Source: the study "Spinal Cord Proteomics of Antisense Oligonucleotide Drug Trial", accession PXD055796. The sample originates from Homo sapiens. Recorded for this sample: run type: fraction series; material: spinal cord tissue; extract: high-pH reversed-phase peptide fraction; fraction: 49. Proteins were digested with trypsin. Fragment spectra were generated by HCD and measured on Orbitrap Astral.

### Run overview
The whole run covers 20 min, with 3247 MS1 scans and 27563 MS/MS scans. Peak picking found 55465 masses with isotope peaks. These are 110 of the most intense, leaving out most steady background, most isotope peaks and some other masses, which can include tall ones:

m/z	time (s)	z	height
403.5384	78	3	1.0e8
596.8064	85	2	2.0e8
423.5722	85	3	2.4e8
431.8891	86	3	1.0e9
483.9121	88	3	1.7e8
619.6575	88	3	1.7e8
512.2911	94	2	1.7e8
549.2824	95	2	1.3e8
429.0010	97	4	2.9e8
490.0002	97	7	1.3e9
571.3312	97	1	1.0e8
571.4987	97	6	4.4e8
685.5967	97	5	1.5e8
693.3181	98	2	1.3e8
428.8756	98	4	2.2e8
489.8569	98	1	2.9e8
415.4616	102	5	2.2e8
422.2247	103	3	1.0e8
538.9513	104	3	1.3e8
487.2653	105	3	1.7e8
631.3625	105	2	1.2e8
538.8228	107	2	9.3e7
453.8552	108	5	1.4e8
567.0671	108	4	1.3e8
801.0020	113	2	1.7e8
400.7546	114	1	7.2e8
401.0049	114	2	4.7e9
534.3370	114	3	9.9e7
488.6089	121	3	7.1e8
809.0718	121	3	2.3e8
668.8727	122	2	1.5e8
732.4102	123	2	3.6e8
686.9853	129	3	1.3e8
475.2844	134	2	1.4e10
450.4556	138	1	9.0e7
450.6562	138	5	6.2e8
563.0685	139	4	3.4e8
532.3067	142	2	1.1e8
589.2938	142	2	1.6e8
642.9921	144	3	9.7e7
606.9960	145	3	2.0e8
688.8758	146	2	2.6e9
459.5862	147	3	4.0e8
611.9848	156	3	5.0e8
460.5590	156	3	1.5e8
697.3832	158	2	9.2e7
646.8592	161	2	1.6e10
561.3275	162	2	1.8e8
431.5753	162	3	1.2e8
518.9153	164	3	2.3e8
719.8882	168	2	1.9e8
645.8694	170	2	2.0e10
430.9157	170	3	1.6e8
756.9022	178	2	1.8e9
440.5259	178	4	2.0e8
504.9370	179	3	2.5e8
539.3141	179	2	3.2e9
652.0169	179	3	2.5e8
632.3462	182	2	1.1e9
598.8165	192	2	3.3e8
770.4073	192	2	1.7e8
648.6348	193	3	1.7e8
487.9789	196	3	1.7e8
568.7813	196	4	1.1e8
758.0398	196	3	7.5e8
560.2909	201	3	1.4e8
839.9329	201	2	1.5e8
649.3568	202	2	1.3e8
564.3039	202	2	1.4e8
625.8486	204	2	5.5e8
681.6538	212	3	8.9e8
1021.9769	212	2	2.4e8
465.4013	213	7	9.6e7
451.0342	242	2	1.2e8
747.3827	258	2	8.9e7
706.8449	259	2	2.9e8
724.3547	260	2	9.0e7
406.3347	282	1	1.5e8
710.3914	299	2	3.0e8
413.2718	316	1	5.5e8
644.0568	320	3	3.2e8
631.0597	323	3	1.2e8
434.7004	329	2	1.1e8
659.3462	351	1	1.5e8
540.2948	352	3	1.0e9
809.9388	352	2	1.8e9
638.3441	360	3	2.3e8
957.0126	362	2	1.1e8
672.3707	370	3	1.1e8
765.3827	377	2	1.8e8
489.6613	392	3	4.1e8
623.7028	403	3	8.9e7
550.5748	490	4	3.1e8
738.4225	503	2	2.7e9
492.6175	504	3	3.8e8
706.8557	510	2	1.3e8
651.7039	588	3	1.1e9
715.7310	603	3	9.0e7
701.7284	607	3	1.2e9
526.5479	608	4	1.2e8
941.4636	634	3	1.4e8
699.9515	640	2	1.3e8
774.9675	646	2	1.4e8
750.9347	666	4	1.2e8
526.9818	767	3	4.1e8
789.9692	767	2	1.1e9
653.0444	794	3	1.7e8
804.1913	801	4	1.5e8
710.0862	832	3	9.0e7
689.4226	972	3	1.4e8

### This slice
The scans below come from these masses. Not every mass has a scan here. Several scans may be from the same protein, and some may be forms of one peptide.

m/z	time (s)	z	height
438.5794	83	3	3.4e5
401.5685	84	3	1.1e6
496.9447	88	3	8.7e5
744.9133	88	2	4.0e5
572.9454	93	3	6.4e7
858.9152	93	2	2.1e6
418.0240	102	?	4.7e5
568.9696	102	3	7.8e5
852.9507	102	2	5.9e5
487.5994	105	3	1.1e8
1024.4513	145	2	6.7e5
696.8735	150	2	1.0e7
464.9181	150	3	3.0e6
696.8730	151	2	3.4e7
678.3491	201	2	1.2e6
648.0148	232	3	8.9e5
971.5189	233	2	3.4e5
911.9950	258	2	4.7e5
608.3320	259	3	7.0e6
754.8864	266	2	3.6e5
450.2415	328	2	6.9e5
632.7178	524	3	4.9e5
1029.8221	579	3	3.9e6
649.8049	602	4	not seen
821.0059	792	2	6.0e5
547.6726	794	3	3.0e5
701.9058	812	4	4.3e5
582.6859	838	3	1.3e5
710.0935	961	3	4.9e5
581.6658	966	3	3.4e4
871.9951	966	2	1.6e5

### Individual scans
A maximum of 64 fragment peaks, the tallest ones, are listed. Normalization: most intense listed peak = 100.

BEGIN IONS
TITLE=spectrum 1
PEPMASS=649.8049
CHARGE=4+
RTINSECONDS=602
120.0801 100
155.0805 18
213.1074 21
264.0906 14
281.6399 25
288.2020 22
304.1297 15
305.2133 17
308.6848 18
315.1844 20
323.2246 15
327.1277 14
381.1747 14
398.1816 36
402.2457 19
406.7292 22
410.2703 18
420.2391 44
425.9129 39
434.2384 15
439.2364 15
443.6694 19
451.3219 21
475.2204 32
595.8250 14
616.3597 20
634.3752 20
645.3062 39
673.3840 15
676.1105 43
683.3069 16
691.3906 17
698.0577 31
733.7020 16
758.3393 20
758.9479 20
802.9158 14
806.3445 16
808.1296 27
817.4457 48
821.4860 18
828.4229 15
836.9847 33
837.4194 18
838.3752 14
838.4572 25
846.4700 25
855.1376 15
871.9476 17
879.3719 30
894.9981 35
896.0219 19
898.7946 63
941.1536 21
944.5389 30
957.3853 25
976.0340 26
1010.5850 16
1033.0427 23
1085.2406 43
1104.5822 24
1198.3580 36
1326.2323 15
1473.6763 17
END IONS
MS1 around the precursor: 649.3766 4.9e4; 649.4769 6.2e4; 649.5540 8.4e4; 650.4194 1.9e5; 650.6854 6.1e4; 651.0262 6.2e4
What it could be:
1) [TMTpro]-DLTGFPGPLNDQDN[Deamidated]EDC[Carbamidomethyl]INR with an M+1 precursor (prob. 30%)
2) [TMTpro]-DLTGFPGPLN[Deamidated]DQDNEDC[Carbamidomethyl]INR with an M+1 precursor (prob. 20%)
3) [TMTpro]-DLTGFPGPLNDQ[Deamidated]DNEDC[Carbamidomethyl]INR with an M+1 precursor (prob. 5%)
4) something else (prob. 45%)
Ions assigned under the best match: y3 +INR 402.2457, y4++ +C[Carbamidomethyl] 281.6399, y6 +ED 806.3445, y15++ 879.3719, b1 +[TMTpro]-D 420.2391, b3 +LT 634.3752, b4 +G 691.3906, b5 +F 838.4572, b3-H2O 616.3597, b4-H2O 673.3840, prec-NH3++++ 645.3062, immonium F 120.0801, tag ion 305.2133

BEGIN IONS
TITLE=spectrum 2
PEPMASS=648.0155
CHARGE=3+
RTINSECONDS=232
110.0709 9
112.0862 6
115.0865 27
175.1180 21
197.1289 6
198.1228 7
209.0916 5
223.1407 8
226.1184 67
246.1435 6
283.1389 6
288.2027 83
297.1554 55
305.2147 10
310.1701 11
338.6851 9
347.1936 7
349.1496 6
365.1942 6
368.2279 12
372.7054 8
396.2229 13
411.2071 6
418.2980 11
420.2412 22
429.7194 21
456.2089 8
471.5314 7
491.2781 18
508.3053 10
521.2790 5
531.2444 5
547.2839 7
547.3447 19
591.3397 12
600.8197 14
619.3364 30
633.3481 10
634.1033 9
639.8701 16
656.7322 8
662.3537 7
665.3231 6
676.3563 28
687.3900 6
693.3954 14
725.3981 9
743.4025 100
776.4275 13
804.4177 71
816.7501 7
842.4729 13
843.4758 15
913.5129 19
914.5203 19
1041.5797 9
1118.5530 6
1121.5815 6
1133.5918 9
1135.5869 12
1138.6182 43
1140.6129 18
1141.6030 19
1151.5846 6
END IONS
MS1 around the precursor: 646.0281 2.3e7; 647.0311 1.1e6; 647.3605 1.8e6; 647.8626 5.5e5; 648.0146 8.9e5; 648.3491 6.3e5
What it could be:
1) [TMTpro]-DAQGQPQAVPVSGDLR (prob. 99%)
Ions assigned: y1 +R 175.1180, y2 +L 288.2027, y5 +SGD 547.2839, y7 +PV 743.4025, y8 +V 842.4729, y9 +A 913.5129, y10 +Q 1041.5797, y11 +P 1138.6182, y13++ +GQ 662.3537, b1 +[TMTpro]-D 420.2412, b2 +A 491.2781, b3 +Q 619.3364, b4 +G 676.3563, b5 +Q 804.4177, y7-H2O 725.3981, y11-NH3 1121.5815, a3 591.3397, int VP 197.1289, int QP-CO 198.1228, int QP 226.1184, int GQP 283.1389, int PQA 297.1554, int PQAV 396.2229, int PVSGD 456.2089, immonium R-NH3 112.0862, tag ion 305.2147, y9 M+1 914.5203

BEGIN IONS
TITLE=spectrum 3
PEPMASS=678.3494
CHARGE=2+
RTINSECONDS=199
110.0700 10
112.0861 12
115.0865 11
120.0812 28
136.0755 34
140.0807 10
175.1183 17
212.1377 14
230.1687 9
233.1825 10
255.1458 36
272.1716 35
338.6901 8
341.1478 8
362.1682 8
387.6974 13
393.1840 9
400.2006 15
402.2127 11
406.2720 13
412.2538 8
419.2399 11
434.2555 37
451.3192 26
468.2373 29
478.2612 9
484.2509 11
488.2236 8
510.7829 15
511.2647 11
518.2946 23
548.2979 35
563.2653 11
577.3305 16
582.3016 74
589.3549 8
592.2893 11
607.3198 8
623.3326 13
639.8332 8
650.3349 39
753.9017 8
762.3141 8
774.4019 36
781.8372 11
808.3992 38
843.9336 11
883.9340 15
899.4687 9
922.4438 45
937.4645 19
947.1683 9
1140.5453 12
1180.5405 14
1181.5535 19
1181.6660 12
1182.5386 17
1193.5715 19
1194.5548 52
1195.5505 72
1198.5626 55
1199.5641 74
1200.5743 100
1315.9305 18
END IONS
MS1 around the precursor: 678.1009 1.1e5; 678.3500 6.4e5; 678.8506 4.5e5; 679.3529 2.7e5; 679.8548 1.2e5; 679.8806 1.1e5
What it could be:
1) [TMTpro]-ENPEYFPR (prob. 99%)
Ions assigned: y1 +R 175.1183, y2 +P 272.1716, y3 +F 419.2399, y4 +Y 582.3016, y6 +PE 808.3992, y7 +N 922.4438, b1 +[TMTpro]-E 434.2555, b2 +N 548.2979, b4 +PE 774.4019, b5 +Y 937.4645, y2-NH3 255.1458, y3-NH3 402.2127, int NPE 341.1478, immonium R-NH3 112.0861, immonium F 120.0812, immonium Y 136.0755

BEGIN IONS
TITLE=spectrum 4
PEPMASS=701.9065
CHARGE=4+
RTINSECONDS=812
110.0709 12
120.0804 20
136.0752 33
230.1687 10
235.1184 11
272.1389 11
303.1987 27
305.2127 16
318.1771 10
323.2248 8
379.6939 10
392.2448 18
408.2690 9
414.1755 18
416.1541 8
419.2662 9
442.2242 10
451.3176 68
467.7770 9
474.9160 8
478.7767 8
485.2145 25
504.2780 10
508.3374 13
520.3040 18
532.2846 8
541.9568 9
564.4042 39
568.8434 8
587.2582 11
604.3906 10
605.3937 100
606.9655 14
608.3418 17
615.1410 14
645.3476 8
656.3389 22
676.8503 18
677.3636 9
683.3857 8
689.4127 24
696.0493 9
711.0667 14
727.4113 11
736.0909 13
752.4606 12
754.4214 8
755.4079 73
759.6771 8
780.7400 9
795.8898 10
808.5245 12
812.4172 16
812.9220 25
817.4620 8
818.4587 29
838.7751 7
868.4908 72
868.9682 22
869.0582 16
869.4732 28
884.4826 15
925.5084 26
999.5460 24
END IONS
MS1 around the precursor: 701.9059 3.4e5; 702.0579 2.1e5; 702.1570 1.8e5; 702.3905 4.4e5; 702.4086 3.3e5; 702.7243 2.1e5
What it could be:
1) [TMTpro]-SPTVEYISAHPHILFMLLK[TMTpro] (prob. 99%)
Ions assigned: y1 +K[TMTpro] 451.3176, y2 +L 564.4042, y4 +ML 808.5245, b1 +[TMTpro]-S 392.2448, b4 +PTV 689.4127, b5 +E 818.4587, b12++ 812.4172, b12+++ 541.9568, b13++ +I 868.9682, b14++ +L 925.5084, immonium H 110.0709, immonium F 120.0804, immonium Y 136.0752, tag ion 305.2127, b12++ M+1 812.9220, b13++ M+1 869.4732

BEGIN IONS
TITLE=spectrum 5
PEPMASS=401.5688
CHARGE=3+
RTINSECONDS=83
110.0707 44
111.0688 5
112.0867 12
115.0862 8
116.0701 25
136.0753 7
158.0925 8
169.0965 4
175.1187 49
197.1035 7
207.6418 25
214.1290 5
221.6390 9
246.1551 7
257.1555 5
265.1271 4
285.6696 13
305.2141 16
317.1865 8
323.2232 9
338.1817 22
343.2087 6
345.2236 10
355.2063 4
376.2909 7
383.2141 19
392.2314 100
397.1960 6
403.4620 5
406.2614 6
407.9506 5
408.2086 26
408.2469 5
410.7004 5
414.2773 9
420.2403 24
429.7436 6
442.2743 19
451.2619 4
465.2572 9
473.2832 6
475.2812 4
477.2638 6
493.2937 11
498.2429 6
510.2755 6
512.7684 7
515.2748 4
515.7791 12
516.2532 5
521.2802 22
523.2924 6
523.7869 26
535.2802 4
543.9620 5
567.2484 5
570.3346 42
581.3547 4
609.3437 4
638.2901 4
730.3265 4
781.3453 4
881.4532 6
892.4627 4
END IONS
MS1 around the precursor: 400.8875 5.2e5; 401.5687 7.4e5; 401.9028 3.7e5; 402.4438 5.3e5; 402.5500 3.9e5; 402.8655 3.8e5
What it could be:
1) [TMTpro]-DGRPQAVR (prob. 99%)
Ions assigned: y1 +R 175.1187, y3 +AV 345.2236, y4 +Q 473.2832, y5 +P 570.3346, y5++ 285.6696, y7++ +GR 392.2314, b1 +[TMTpro]-D 420.2403, b2 +G 477.2638, b3++ +R 317.1865, b5++ +PQ 429.7436, b6++ +A 465.2572, y1-NH3 158.0925, y6-NH3++ 355.2063, immonium R-NH3 112.0867, tag ion 305.2141

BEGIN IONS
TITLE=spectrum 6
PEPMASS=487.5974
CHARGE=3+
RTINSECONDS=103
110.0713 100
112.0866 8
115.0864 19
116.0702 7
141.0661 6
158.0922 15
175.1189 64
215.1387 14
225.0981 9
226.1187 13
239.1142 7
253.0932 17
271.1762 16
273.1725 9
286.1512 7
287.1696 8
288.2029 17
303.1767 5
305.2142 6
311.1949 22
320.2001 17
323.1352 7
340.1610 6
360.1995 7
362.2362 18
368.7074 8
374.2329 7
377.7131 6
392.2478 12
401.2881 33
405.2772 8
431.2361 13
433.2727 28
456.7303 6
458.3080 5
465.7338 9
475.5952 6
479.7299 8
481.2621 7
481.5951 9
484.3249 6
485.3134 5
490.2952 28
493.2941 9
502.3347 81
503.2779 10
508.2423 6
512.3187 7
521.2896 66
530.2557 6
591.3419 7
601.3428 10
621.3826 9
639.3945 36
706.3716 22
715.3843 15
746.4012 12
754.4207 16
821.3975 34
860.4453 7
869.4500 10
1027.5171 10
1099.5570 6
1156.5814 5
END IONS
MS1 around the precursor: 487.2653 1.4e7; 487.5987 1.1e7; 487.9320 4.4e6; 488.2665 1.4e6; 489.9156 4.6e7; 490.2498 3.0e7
What it could be:
1) [TMTpro]-SEPQNLGGAAGR (prob. 95%)
Ions assigned: y1 +R 175.1189, y3 +AG 303.1767, y5 +GA 431.2361, y7 +LG 601.3428, y8 +N 715.3843, b1 +[TMTpro]-S 392.2478, b2 +E 521.2896, b4 +PQ 746.4012, b5 +N 860.4453, y1-NH3 158.0922, y3-NH3 286.1512, b2-H2O 503.2779, a2 493.2941, prec-H2O+++ 481.5951, int PQN 340.1610, immonium R-NH3 112.0866, tag ion 305.2142
Probable co-eluting peptide: [TMTpro]-GAGTDDHTLIR [z=3] - y2 288.2029, y3 401.2881, b2 433.2727, b3 490.2952, y4 502.3347, b4 591.3419, y5 639.3945, b5 706.3716, y6 754.4207, b6 821.3975, y7 869.4500, y9 1027.5171

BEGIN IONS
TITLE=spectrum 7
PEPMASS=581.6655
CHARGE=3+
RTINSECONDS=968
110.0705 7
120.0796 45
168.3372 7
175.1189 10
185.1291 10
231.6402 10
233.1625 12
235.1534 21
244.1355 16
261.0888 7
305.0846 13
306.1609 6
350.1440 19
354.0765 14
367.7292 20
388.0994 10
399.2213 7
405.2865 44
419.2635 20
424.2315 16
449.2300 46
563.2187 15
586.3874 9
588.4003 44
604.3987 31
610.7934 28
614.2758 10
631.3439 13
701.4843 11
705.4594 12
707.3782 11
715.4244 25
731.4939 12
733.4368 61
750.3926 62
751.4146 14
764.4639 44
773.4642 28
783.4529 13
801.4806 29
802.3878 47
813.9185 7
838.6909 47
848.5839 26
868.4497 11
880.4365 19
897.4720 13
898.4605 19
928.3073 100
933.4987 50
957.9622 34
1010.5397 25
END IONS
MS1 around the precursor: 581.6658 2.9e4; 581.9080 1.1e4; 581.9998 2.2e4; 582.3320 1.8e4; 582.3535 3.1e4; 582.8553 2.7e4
What it could be:
1) [TMTpro]-VLSEIFSPMLFR (prob. 90%)
Ions assigned: y1 +R 175.1189, y6 750.3926, y7 +F 897.4720, y7++ 449.2300, y8 +I 1010.5397, b3 +[TMTpro]-VLS 604.3987, b4 +E 733.4368, y7-NH3 880.4365, b3-H2O 586.3874, b4-H2O 715.4244, immonium F 120.0796

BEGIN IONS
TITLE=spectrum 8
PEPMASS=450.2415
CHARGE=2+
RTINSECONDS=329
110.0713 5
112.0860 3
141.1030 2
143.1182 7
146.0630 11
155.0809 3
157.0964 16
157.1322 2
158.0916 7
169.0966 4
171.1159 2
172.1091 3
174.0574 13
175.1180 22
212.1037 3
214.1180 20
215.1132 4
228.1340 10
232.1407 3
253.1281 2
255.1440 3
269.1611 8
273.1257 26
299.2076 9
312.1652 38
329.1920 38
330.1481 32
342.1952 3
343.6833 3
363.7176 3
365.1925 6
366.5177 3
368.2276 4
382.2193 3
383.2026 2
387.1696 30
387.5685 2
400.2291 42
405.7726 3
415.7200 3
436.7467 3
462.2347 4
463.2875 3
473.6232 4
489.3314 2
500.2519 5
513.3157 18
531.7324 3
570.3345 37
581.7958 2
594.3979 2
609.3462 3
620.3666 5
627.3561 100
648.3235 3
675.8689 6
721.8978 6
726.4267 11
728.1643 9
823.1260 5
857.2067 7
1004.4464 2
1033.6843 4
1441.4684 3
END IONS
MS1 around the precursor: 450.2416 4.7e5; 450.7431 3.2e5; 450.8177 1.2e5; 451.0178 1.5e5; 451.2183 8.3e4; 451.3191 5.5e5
What it could be:
1) [Acetyl]-MGLGVAPGR (prob. 35%)
2) something else (prob. 65%)
Ions assigned: y1 +R 175.1180, y2 +G 232.1407, y3 +P 329.1920, y4 +A 400.2291, y8 726.4267, y8++ 363.7176, b1 +[Acetyl]-M 174.0574, b5 500.2519, y1-NH3 158.0916, y2-NH3 215.1132, y3-NH3 312.1652, y4-H2O 382.2193, y4-NH3 383.2026, a1 146.0630, int GLG 228.1340, immonium R-NH3 112.0860

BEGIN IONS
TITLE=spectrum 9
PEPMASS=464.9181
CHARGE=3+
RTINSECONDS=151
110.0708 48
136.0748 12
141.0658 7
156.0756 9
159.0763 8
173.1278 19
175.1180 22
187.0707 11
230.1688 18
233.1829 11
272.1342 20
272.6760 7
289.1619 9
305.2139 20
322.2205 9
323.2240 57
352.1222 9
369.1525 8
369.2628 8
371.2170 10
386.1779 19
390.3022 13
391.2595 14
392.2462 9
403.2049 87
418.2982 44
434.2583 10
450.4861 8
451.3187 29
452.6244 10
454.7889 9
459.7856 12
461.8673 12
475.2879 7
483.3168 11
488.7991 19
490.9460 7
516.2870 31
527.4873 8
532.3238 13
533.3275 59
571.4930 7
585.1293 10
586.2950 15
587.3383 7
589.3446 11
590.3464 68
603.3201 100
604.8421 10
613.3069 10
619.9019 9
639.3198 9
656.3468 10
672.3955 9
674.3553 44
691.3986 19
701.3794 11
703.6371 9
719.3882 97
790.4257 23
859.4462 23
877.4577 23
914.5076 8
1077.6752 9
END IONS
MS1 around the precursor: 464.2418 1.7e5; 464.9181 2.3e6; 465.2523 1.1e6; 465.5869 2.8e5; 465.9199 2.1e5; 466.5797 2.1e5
What it could be:
1) [TMTpro]-LDGEASINNR (prob. 99%)
Ions assigned: y1 +R 175.1180, y2 +N 289.1619, y3 +N 403.2049, y4 +I 516.2870, y5 +S 603.3201, y6 +A 674.3553, b1 +[TMTpro]-L 418.2982, b2 +D 533.3275, b3 +G 590.3464, b4 +E 719.3882, b5 +A 790.4257, b6 +S 877.4577, y2-NH3 272.1342, y3-NH3 386.1779, y5-NH3 586.2950, y6-H2O 656.3468, b4-H2O 701.3794, b6-H2O 859.4462, a1 390.3022, a4 691.3986, int AS-H2O 141.0658, int AS 159.0763, int GE 187.0707, tag ion 305.2139

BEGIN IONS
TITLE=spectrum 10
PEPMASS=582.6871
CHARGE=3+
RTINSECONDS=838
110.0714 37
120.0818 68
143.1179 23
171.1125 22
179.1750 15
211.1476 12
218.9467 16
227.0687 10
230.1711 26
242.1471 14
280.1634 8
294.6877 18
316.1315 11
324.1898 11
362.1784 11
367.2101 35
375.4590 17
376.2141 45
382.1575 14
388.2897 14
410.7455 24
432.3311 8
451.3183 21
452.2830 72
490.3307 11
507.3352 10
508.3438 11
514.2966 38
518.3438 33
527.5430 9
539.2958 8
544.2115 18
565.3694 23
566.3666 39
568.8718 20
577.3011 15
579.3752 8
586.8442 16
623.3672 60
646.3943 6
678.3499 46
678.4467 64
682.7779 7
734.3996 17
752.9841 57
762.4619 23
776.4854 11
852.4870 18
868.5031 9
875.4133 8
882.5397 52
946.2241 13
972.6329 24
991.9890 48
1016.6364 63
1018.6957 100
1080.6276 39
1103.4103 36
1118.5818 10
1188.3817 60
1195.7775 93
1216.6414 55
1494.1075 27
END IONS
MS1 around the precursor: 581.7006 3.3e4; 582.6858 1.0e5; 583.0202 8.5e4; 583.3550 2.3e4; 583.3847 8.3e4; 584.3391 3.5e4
What it could be:
1) [TMTpro]-FLLFGIQDGK[TMTpro] (prob. 99%)
Ions assigned: y1 +K[TMTpro] 451.3183, y2 +G 508.3438, y3 +D 623.3672, y4++ +Q 376.2141, b1 +[TMTpro]-F 452.2830, b2 +L 565.3694, b3 +L 678.4467, b5 +FG 882.5397, y2-H2O 490.3307, y4-NH3 734.3996, y4-H2O++ 367.2101, immonium F 120.0818

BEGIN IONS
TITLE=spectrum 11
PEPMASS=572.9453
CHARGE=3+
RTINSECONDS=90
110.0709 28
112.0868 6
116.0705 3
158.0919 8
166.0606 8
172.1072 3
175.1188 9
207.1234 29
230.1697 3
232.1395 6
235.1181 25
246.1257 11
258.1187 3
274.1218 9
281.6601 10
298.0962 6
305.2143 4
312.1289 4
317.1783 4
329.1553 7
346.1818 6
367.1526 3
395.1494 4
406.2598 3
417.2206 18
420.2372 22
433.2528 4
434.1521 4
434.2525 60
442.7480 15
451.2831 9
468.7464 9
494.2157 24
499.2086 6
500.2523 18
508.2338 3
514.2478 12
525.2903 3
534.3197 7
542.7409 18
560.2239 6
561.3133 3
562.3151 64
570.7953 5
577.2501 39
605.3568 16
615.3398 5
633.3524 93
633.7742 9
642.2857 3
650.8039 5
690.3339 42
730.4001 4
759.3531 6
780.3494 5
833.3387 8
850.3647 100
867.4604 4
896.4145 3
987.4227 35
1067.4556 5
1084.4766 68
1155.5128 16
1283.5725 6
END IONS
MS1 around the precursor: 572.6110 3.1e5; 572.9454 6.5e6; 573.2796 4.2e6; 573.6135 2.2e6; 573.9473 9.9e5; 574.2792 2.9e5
What it could be:
1) [TMTpro]-EQAPHC[Carbamidomethyl]IC[Carbamidomethyl]ANGR (prob. 99%)
Ions assigned: y1 +R 175.1188, y2 +G 232.1395, y3 +N 346.1818, y4 +A 417.2206, y5 +C[Carbamidomethyl] 577.2501, y6 +I 690.3339, y7 +C[Carbamidomethyl] 850.3647, y8 +H 987.4227, y8++ 494.2157, y9 +P 1084.4766, y9++ 542.7409, y10 +A 1155.5128, y11 +Q 1283.5725, y11++ 642.2857, b1 +[TMTpro]-E 434.2525, b2 +Q 562.3151, b3 +A 633.3524, b4 +P 730.4001, b5 +H 867.4604, b6++ +C[Carbamidomethyl] 514.2478, b7++ +I 570.7953, b8++ +C[Carbamidomethyl] 650.8039, y1-NH3 158.0919, y3-NH3 329.1553, y5-NH3 560.2239, y7-NH3 833.3387, y9-NH3 1067.4556, y11-NH3++ 633.7742, b3-H2O 615.3398, a1 406.2598, a2 534.3197, a3 605.3568, int PH-CO 207.1234, int PH 235.1181, int C[Carbamidomethyl]I-CO 246.1257, int C[Carbamidomethyl]I 274.1218, int HC[Carbamidomethyl] 298.0962, int PHC[Carbamidomethyl] 395.1494, int C[Carbamidomethyl]IC[Carbamidomethyl] 434.1521, int PHC[Carbamidomethyl]I 508.2338, immonium H 110.0709, immonium R-NH3 112.0868, tag ion 305.2143

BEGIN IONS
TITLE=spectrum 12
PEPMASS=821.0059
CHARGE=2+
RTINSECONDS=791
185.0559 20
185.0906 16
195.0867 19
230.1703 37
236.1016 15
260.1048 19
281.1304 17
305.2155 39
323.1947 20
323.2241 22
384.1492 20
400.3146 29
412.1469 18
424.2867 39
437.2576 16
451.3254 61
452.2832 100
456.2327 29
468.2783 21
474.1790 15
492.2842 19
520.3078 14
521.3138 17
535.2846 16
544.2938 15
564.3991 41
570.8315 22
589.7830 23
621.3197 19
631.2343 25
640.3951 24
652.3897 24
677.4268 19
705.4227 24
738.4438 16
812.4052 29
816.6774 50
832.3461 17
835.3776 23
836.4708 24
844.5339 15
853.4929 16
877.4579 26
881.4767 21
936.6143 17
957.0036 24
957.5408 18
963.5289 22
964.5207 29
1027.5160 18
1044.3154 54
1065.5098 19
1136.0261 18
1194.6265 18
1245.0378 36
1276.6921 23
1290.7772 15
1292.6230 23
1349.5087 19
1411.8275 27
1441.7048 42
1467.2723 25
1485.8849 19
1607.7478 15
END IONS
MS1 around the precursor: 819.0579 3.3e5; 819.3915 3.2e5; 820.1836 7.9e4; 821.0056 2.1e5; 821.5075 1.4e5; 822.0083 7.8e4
What it could be:
1) [TMTpro]-FGPVMQILK[TMTpro] (prob. 99%)
Ions assigned: y1 +K[TMTpro] 451.3254, y2 +L 564.3991, b1 +[TMTpro]-F 452.2832, b4 +GPV 705.4227, b5 +M 836.4708, b6 +Q 964.5207, a1 424.2867, a4 677.4268, tag ion 305.2155

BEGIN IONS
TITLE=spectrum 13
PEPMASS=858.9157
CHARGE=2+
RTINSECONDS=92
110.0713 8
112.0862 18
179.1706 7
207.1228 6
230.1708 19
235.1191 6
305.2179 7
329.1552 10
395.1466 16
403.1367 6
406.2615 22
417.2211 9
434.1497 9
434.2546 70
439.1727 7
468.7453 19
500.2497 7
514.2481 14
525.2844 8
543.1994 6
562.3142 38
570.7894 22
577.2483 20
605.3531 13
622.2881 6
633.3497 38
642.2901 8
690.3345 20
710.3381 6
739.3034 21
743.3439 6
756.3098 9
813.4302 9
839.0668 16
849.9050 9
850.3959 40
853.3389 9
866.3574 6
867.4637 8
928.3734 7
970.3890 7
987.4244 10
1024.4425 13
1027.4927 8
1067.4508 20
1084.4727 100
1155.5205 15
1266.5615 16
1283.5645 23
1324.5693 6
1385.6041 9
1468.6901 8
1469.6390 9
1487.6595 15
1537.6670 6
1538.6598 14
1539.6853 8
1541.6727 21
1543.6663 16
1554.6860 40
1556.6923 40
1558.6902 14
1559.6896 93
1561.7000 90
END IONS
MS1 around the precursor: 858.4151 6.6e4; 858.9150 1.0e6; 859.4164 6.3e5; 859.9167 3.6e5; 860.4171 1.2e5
Same neutral mass as scan 11, at another charge and at about the same time. Shared peaks include that scan's y4, y5, y6, y8, y9, y10, y11 and y11++.
What it could be:
1) [TMTpro]-EQAPHC[Carbamidomethyl]IC[Carbamidomethyl]ANGR (prob. 99%)
Ions assigned: y4 417.2211, y5 +C[Carbamidomethyl] 577.2483, y6 +I 690.3345, y8 +HC[Carbamidomethyl] 987.4244, y9 +P 1084.4727, y10 +A 1155.5205, y11 +Q 1283.5645, y11++ 642.2901, b1 +[TMTpro]-E 434.2546, b2 +Q 562.3142, b3 +A 633.3497, b5 +PH 867.4637, b6 +C[Carbamidomethyl] 1027.4927, b6++ 514.2481, b7++ +I 570.7894, b10++ +C[Carbamidomethyl]AN 743.3439, y3-NH3 329.1552, y8-NH3 970.3890, y9-NH3 1067.4508, y11-NH3 1266.5615, a1 406.2615, a3 605.3531, prec-H2O++ 849.9050, prec-NH3++ 850.3959, int PH-CO 207.1228, int PH 235.1191, int PHC[Carbamidomethyl] 395.1466, int C[Carbamidomethyl]ANG 403.1367, int C[Carbamidomethyl]IC[Carbamidomethyl] 434.1497, int PHC[Carbamidomethyl]IC[Carbamidomethyl]A 739.3034, immonium H 110.0713, immonium R-NH3 112.0862

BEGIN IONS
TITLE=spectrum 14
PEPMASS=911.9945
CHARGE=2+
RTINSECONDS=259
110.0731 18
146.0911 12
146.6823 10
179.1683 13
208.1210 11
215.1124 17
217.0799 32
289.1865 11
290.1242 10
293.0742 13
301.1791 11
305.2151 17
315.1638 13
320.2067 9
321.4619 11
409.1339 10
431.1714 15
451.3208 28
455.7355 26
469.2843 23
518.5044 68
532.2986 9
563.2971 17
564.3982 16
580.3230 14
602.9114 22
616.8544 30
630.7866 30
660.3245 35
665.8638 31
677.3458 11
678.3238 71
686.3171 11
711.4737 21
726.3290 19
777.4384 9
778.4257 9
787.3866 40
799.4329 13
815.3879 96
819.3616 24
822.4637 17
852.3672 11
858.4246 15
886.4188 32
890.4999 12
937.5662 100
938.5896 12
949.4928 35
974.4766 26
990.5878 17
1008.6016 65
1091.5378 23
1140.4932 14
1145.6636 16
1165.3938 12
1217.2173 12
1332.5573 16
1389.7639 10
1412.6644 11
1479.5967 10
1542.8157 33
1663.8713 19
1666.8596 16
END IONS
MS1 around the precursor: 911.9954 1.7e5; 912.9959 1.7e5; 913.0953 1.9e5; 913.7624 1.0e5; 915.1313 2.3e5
What it could be:
1) [TMTpro]-EEDHAPEFIK[TMTpro] (prob. 99%)
Ions assigned: y1 +K[TMTpro] 451.3208, y2 +I 564.3982, y3 +F 711.4737, y5 +PE 937.5662, y5++ 469.2843, y6 +A 1008.6016, y7 +H 1145.6636, b2 +[TMTpro]-EE 563.2971, b3 +D 678.3238, b4 +H 815.3879, b5 +A 886.4188, y6-H2O 990.5878, b3-H2O 660.3245, a4 787.3866, a5 858.4246, immonium H 110.0731, tag ion 305.2151

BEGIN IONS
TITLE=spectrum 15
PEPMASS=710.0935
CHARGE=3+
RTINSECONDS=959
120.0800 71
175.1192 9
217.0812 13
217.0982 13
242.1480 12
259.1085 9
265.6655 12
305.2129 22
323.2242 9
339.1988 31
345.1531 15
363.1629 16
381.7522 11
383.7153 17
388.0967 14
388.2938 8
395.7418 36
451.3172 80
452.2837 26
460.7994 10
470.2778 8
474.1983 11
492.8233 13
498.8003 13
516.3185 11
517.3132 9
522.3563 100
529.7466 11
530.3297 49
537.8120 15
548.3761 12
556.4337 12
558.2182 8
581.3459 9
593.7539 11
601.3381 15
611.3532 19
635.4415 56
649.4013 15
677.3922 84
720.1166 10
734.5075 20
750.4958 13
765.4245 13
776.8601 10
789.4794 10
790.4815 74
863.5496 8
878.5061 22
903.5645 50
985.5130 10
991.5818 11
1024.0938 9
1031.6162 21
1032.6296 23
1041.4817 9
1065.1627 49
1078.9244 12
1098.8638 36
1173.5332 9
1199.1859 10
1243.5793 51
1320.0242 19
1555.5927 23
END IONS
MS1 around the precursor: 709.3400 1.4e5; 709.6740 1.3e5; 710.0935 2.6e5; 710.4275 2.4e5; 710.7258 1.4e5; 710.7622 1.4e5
What it could be:
1) [TMTpro]-PQFLLQFSEVLAK[TMTpro] (prob. 99%)
Ions assigned: y1 +K[TMTpro] 451.3172, y2 +A 522.3563, y3 +L 635.4415, y4 +V 734.5075, y5 +E 863.5496, b2 +[TMTpro]-PQ 530.3297, b3 +F 677.3922, b4 +L 790.4815, b5 +L 903.5645, b6 +Q 1031.6162, a3 649.4013, int SE 217.0812, int LQ 242.1480, int QFS-H2O 345.1531, int QFS 363.1629, immonium F 120.0800, tag ion 305.2129

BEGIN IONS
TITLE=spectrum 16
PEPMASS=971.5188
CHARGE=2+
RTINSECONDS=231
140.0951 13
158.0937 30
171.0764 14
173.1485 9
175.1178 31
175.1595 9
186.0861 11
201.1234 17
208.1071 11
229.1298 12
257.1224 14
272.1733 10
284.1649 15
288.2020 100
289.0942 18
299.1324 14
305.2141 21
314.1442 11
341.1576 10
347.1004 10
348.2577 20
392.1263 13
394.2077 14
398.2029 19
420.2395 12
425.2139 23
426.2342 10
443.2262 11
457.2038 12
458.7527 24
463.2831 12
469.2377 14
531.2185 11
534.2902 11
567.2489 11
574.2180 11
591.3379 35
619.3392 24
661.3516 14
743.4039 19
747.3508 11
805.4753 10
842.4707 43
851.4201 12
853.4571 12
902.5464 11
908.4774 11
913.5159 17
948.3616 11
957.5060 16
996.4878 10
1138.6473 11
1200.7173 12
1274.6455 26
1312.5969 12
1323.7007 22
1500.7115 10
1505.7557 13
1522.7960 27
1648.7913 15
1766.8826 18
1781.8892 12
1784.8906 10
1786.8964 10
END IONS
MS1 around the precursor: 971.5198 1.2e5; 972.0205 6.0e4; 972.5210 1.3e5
The same neutral mass as scan 2, at another charge and at about the same time. Shared peaks include scan 2's b1, b3, y1, y2, y7, y8 and y9.
What it could be:
1) [TMTpro]-DAQGQPQAVPVSGDLR (prob. 90%)
Ions assigned: y1 +R 175.1178, y2 +L 288.2020, y7 743.4039, y8 +V 842.4707, y9 +A 913.5159, y13 1323.7007, y15 +AQ 1522.7960, b1 +[TMTpro]-D 420.2395, b3 +AQ 619.3392, y1-NH3 158.0937, y4-NH3 443.2262, y15-NH3 1505.7557, a2 463.2831, a3 591.3379, int AQG 257.1224, int QGQ 314.1442, int QPQA 425.2139, tag ion 305.2141

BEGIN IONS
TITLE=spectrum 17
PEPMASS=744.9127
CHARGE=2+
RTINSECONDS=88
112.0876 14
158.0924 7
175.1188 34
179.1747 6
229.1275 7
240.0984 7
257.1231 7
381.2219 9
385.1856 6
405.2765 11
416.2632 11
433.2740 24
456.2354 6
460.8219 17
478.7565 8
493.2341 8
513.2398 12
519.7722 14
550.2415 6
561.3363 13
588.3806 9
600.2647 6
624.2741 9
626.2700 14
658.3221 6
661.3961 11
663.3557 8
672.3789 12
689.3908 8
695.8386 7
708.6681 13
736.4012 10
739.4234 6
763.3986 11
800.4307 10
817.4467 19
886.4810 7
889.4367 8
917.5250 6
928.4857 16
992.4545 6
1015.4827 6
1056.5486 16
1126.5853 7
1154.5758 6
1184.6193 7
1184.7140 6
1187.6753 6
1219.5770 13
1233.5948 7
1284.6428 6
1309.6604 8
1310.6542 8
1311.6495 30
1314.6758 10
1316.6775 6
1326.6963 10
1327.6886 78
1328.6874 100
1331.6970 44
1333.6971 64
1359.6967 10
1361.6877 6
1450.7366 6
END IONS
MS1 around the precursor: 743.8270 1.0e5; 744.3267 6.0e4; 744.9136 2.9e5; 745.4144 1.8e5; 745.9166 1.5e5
What it could be:
1) [TMTpro]-QQQQQQQLR (prob. 99%)
Ions assigned: y1 +R 175.1188, y3 +QL 416.2632, y5 +QQ 672.3789, y6 +Q 800.4307, y7 +Q 928.4857, y8 +Q 1056.5486, b1 +[TMTpro]-Q 433.2740, b2 +Q 561.3363, b3 +Q 689.3908, b4 +Q 817.4467, y1-NH3 158.0924, y7-NH3++ 456.2354, b7-NH3 1184.6193, a1 405.2765, a3 661.3961, prec-NH3++ 736.4012, int QQQ 385.1856, int QQQQ 513.2398, immonium R-NH3 112.0876

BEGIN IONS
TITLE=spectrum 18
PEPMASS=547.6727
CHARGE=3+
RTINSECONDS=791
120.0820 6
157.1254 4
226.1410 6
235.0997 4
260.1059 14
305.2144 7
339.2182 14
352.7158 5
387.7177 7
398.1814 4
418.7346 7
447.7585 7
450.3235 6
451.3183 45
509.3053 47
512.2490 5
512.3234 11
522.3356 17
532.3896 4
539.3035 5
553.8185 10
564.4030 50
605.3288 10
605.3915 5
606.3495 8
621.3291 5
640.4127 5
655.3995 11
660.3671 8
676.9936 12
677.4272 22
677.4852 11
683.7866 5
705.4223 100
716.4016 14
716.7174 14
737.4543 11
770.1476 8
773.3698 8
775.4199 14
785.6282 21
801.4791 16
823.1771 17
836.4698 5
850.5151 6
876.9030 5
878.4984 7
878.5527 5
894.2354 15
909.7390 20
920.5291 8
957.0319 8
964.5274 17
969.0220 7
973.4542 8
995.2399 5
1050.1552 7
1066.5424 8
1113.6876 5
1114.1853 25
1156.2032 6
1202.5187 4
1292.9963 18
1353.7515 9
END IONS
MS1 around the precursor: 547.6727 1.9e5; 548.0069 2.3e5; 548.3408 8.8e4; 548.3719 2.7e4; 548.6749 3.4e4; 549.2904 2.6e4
The same neutral mass as scan 12, at another charge and at about the same time. Shared peaks include scan 12's b4, b5, b6, y1 and y2.
What it could be:
1) [TMTpro]-FGPVMQILK[TMTpro] (prob. 99%)
Ions assigned: y1 +K[TMTpro] 451.3183, y2 +L 564.4030, y3 +I 677.4852, b2 +[TMTpro]-FG 509.3053, b3 +P 606.3495, b4 +V 705.4223, b5 +M 836.4698, b6 +Q 964.5274, a4 677.4272, immonium F 120.0820, tag ion 305.2144

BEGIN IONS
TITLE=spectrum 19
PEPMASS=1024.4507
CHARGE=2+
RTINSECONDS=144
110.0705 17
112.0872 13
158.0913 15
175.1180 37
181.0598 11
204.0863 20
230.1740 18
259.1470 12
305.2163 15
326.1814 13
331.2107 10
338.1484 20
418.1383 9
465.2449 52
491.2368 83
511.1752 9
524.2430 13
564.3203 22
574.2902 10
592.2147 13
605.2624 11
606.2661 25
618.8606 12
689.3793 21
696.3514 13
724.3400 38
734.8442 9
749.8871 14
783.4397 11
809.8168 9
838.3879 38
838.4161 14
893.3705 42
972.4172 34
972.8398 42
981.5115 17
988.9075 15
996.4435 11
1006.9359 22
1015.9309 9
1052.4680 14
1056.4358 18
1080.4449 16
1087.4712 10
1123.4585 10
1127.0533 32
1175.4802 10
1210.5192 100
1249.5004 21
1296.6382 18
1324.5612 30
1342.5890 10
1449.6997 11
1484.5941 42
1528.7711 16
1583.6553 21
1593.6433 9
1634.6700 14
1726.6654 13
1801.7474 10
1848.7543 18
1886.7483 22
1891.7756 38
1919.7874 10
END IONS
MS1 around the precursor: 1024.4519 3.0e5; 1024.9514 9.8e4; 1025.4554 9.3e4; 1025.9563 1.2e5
What it could be:
1) [TMTpro]-C[Carbamidomethyl]VC[Carbamidomethyl]NPGYTGEDC[Carbamidomethyl]GVR (prob. 99%)
Ions assigned: y1 +R 175.1180, y3 +GV 331.2107, y4 +C[Carbamidomethyl] 491.2368, y5 +D 606.2661, y8 +TGE 893.3705, y9 +Y 1056.4358, y11 +PG 1210.5192, y12 +N 1324.5612, y13 +C[Carbamidomethyl] 1484.5941, y14 +V 1583.6553, b1 +[TMTpro]-C[Carbamidomethyl] 465.2449, b2 +V 564.3203, b3 +C[Carbamidomethyl] 724.3400, b4 +N 838.3879, y1-NH3 158.0913, a3 696.3514, prec-NH3++ 1015.9309, immonium R-NH3 112.0872, tag ion 305.2163

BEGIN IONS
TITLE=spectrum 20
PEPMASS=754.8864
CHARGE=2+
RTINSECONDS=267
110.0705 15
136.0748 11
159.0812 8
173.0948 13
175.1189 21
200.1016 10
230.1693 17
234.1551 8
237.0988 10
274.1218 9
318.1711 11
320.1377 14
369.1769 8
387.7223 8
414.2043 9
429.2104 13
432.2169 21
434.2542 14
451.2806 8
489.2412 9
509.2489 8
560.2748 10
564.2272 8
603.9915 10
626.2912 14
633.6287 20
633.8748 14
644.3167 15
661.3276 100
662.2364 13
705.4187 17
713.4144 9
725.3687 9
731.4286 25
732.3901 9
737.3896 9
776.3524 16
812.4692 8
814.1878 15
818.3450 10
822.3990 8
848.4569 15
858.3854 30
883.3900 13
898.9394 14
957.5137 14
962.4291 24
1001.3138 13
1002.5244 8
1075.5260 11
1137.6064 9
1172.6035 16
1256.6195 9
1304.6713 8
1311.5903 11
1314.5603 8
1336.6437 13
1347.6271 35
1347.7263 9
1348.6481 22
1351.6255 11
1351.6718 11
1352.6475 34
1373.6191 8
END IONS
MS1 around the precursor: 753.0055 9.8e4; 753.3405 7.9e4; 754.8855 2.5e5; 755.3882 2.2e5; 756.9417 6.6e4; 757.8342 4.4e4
What it could be:
1) [TMTpro]-EIWDTAGQER (prob. 99%)
Ions assigned: y1 +R 175.1189, y3 +QE 432.2169, y4 +G 489.2412, y5 +A 560.2748, y6 +T 661.3276, y7 +D 776.3524, y8 +W 962.4291, y9 +I 1075.5260, b1 +[TMTpro]-E 434.2542, b4 +IWD 848.4569, y3-H2O 414.2043, b6-H2O 1002.5244, a3 705.4187

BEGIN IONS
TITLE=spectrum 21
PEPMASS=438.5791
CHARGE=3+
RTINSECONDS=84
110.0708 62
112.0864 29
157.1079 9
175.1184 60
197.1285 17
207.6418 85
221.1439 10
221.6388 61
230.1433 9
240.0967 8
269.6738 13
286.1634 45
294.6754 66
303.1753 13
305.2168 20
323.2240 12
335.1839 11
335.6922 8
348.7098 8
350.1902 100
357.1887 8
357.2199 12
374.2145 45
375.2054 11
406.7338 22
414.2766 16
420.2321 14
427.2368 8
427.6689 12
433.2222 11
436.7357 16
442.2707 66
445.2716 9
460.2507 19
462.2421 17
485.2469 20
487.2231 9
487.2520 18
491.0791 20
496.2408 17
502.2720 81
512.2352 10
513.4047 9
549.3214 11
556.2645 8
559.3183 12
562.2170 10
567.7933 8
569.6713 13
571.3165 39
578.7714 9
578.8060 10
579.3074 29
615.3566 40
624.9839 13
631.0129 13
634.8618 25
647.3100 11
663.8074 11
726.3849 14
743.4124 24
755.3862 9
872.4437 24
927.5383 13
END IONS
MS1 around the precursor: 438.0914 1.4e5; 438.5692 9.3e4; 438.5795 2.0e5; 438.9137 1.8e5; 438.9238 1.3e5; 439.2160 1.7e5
What it could be:
1) [TMTpro]-HEQLQAQR (prob. 99%)
Ions assigned: y1 +R 175.1184, y2 +Q 303.1753, y3 +A 374.2145, y4 +Q 502.2720, y5 +L 615.3566, y6 +Q 743.4124, y7 +E 872.4437, y7++ 436.7357, b1 +[TMTpro]-H 442.2707, b1++ 221.6388, b2 +E 571.3165, b2++ 286.1634, b3++ +Q 350.1902, b4++ +L 406.7338, y1-H2O 157.1079, y3-NH3 357.1887, y4-NH3 485.2469, y6-NH3 726.3849, b5-NH3++ 462.2421, a1 414.2766, immonium H 110.0708, immonium R-NH3 112.0864

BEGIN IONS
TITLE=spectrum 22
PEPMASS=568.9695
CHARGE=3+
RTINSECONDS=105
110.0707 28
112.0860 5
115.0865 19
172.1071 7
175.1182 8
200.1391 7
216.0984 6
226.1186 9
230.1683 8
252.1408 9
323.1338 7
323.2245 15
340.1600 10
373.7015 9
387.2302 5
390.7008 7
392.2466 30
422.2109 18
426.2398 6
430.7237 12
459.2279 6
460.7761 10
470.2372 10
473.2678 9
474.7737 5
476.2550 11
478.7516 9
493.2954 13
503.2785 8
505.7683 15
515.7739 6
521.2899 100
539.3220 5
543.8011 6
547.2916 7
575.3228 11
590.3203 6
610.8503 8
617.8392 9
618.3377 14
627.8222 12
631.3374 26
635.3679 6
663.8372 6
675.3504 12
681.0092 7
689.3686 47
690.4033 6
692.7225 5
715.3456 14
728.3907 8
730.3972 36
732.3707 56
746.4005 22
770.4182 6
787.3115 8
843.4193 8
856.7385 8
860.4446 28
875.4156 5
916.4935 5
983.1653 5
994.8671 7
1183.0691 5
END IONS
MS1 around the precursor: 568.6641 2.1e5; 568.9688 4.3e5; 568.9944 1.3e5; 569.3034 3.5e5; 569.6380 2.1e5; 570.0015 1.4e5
Compared with scan 6, the neutral mass is about 244.12 Da heavier. Recurring here: that scan's b1, b2, b4, b5 and y1. Shifted by that mass: that scan's y3 to 547.2916 (y5 here), y5 to 675.3504 (y7 here).
What it could be:
1) [TMTpro]-SEPQNLGGAAGR[Deamidated]SR (prob. 90%)
Ions assigned: y1 +R 175.1182, y4 +GR[Deamidated]S 476.2550, y5 +A 547.2916, y7 +GA 675.3504, y8 +G 732.3707, b1 +[TMTpro]-S 392.2466, b2 +E 521.2899, b3 +P 618.3377, b4 +Q 746.4005, b5 +N 860.4446, y4-NH3 459.2279, y8-NH3 715.3456, b2-H2O 503.2785, b4-H2O 728.3907, b5-NH3 843.4193, a2 493.2954, int PQ 226.1186, int PQN 340.1600, immonium R-NH3 112.0860

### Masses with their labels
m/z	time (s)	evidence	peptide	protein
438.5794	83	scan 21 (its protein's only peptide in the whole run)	[TMTpro]-HEQLQAQR	CCDC88B (rests on one peptide)
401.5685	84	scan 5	[TMTpro]-DGRPQAVR	TNXB
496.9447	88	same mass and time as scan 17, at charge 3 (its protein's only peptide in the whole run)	[TMTpro]-QQQQQQQLR	TIMM10B (or a close relative) (rests on one peptide)
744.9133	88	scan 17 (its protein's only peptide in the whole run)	[TMTpro]-QQQQQQQLR	TIMM10B (or a close relative) (rests on one peptide)
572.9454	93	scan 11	[TMTpro]-EQAPHC[Carbamidomethyl]IC[Carbamidomethyl]ANGR	A2M
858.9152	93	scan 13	[TMTpro]-EQAPHC[Carbamidomethyl]IC[Carbamidomethyl]ANGR	A2M
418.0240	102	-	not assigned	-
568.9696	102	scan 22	[TMTpro]-SEPQNLGGAAGR[Deamidated]SR	RAB5B
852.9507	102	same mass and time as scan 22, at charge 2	[TMTpro]-SEPQNLGGAAGR[Deamidated]SR	RAB5B
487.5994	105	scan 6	[TMTpro]-SEPQNLGGAAGR	RAB5B
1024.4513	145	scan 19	[TMTpro]-C[Carbamidomethyl]VC[Carbamidomethyl]NPGYTGEDC[Carbamidomethyl]GVR	TNXB
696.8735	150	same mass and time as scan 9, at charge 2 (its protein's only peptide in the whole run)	[TMTpro]-LDGEASINNR	AHSA1 (rests on one peptide)
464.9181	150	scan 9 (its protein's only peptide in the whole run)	[TMTpro]-LDGEASINNR	AHSA1 (rests on one peptide)
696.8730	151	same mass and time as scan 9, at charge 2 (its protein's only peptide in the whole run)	[TMTpro]-LDGEASINNR	AHSA1 (rests on one peptide)
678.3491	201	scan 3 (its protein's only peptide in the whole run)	[TMTpro]-ENPEYFPR	MIEF1 (rests on one peptide)
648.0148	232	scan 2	[TMTpro]-DAQGQPQAVPVSGDLR	TNXB
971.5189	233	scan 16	[TMTpro]-DAQGQPQAVPVSGDLR	TNXB
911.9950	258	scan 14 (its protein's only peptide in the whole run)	[TMTpro]-EEDHAPEFIK[TMTpro]	FAM107A (rests on one peptide)
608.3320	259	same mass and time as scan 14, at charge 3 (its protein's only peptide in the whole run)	[TMTpro]-EEDHAPEFIK[TMTpro]	FAM107A (rests on one peptide)
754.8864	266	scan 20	[TMTpro]-EIWDTAGQER	RAB5B (or a close relative)
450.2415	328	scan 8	[Acetyl]-MGLGVAPGR (only a guess)	-
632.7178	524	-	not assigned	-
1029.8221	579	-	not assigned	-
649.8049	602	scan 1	[TMTpro]-DLTGFPGPLNDQDN[Deamidated]EDC[Carbamidomethyl]INR with an M+1 precursor (only a guess)	A2M, if the peptide is right
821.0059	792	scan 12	[TMTpro]-FGPVMQILK[TMTpro]	ALDH2
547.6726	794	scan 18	[TMTpro]-FGPVMQILK[TMTpro]	ALDH2
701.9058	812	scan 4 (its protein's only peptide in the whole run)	[TMTpro]-SPTVEYISAHPHILFMLLK[TMTpro]	CAB39L (rests on one peptide)
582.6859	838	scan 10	[TMTpro]-FLLFGIQDGK[TMTpro]	TNXB
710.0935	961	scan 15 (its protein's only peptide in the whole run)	[TMTpro]-PQFLLQFSEVLAK[TMTpro]	PRODH (rests on one peptide)
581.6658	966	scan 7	[TMTpro]-VLSEIFSPMLFR	PIK3R1
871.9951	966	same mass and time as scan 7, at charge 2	[TMTpro]-VLSEIFSPMLFR	PIK3R1

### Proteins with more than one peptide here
- Scans 2, 5, 10, 16 and 19: 4 peptides of Tenascin-X (TNXB, P22105). These scans cover residues 295-309, 1643-1652, 2560-2567 and 3298-3313 of its 4244 residues.
- Scans 6, 20 and 22: 3 peptides of Ras-related protein Rab-5B (RAB5B, P61020). These scans cover residues 72-81 and 184-197 of its 215 residues. 1 of the peptides could also come from a close relative.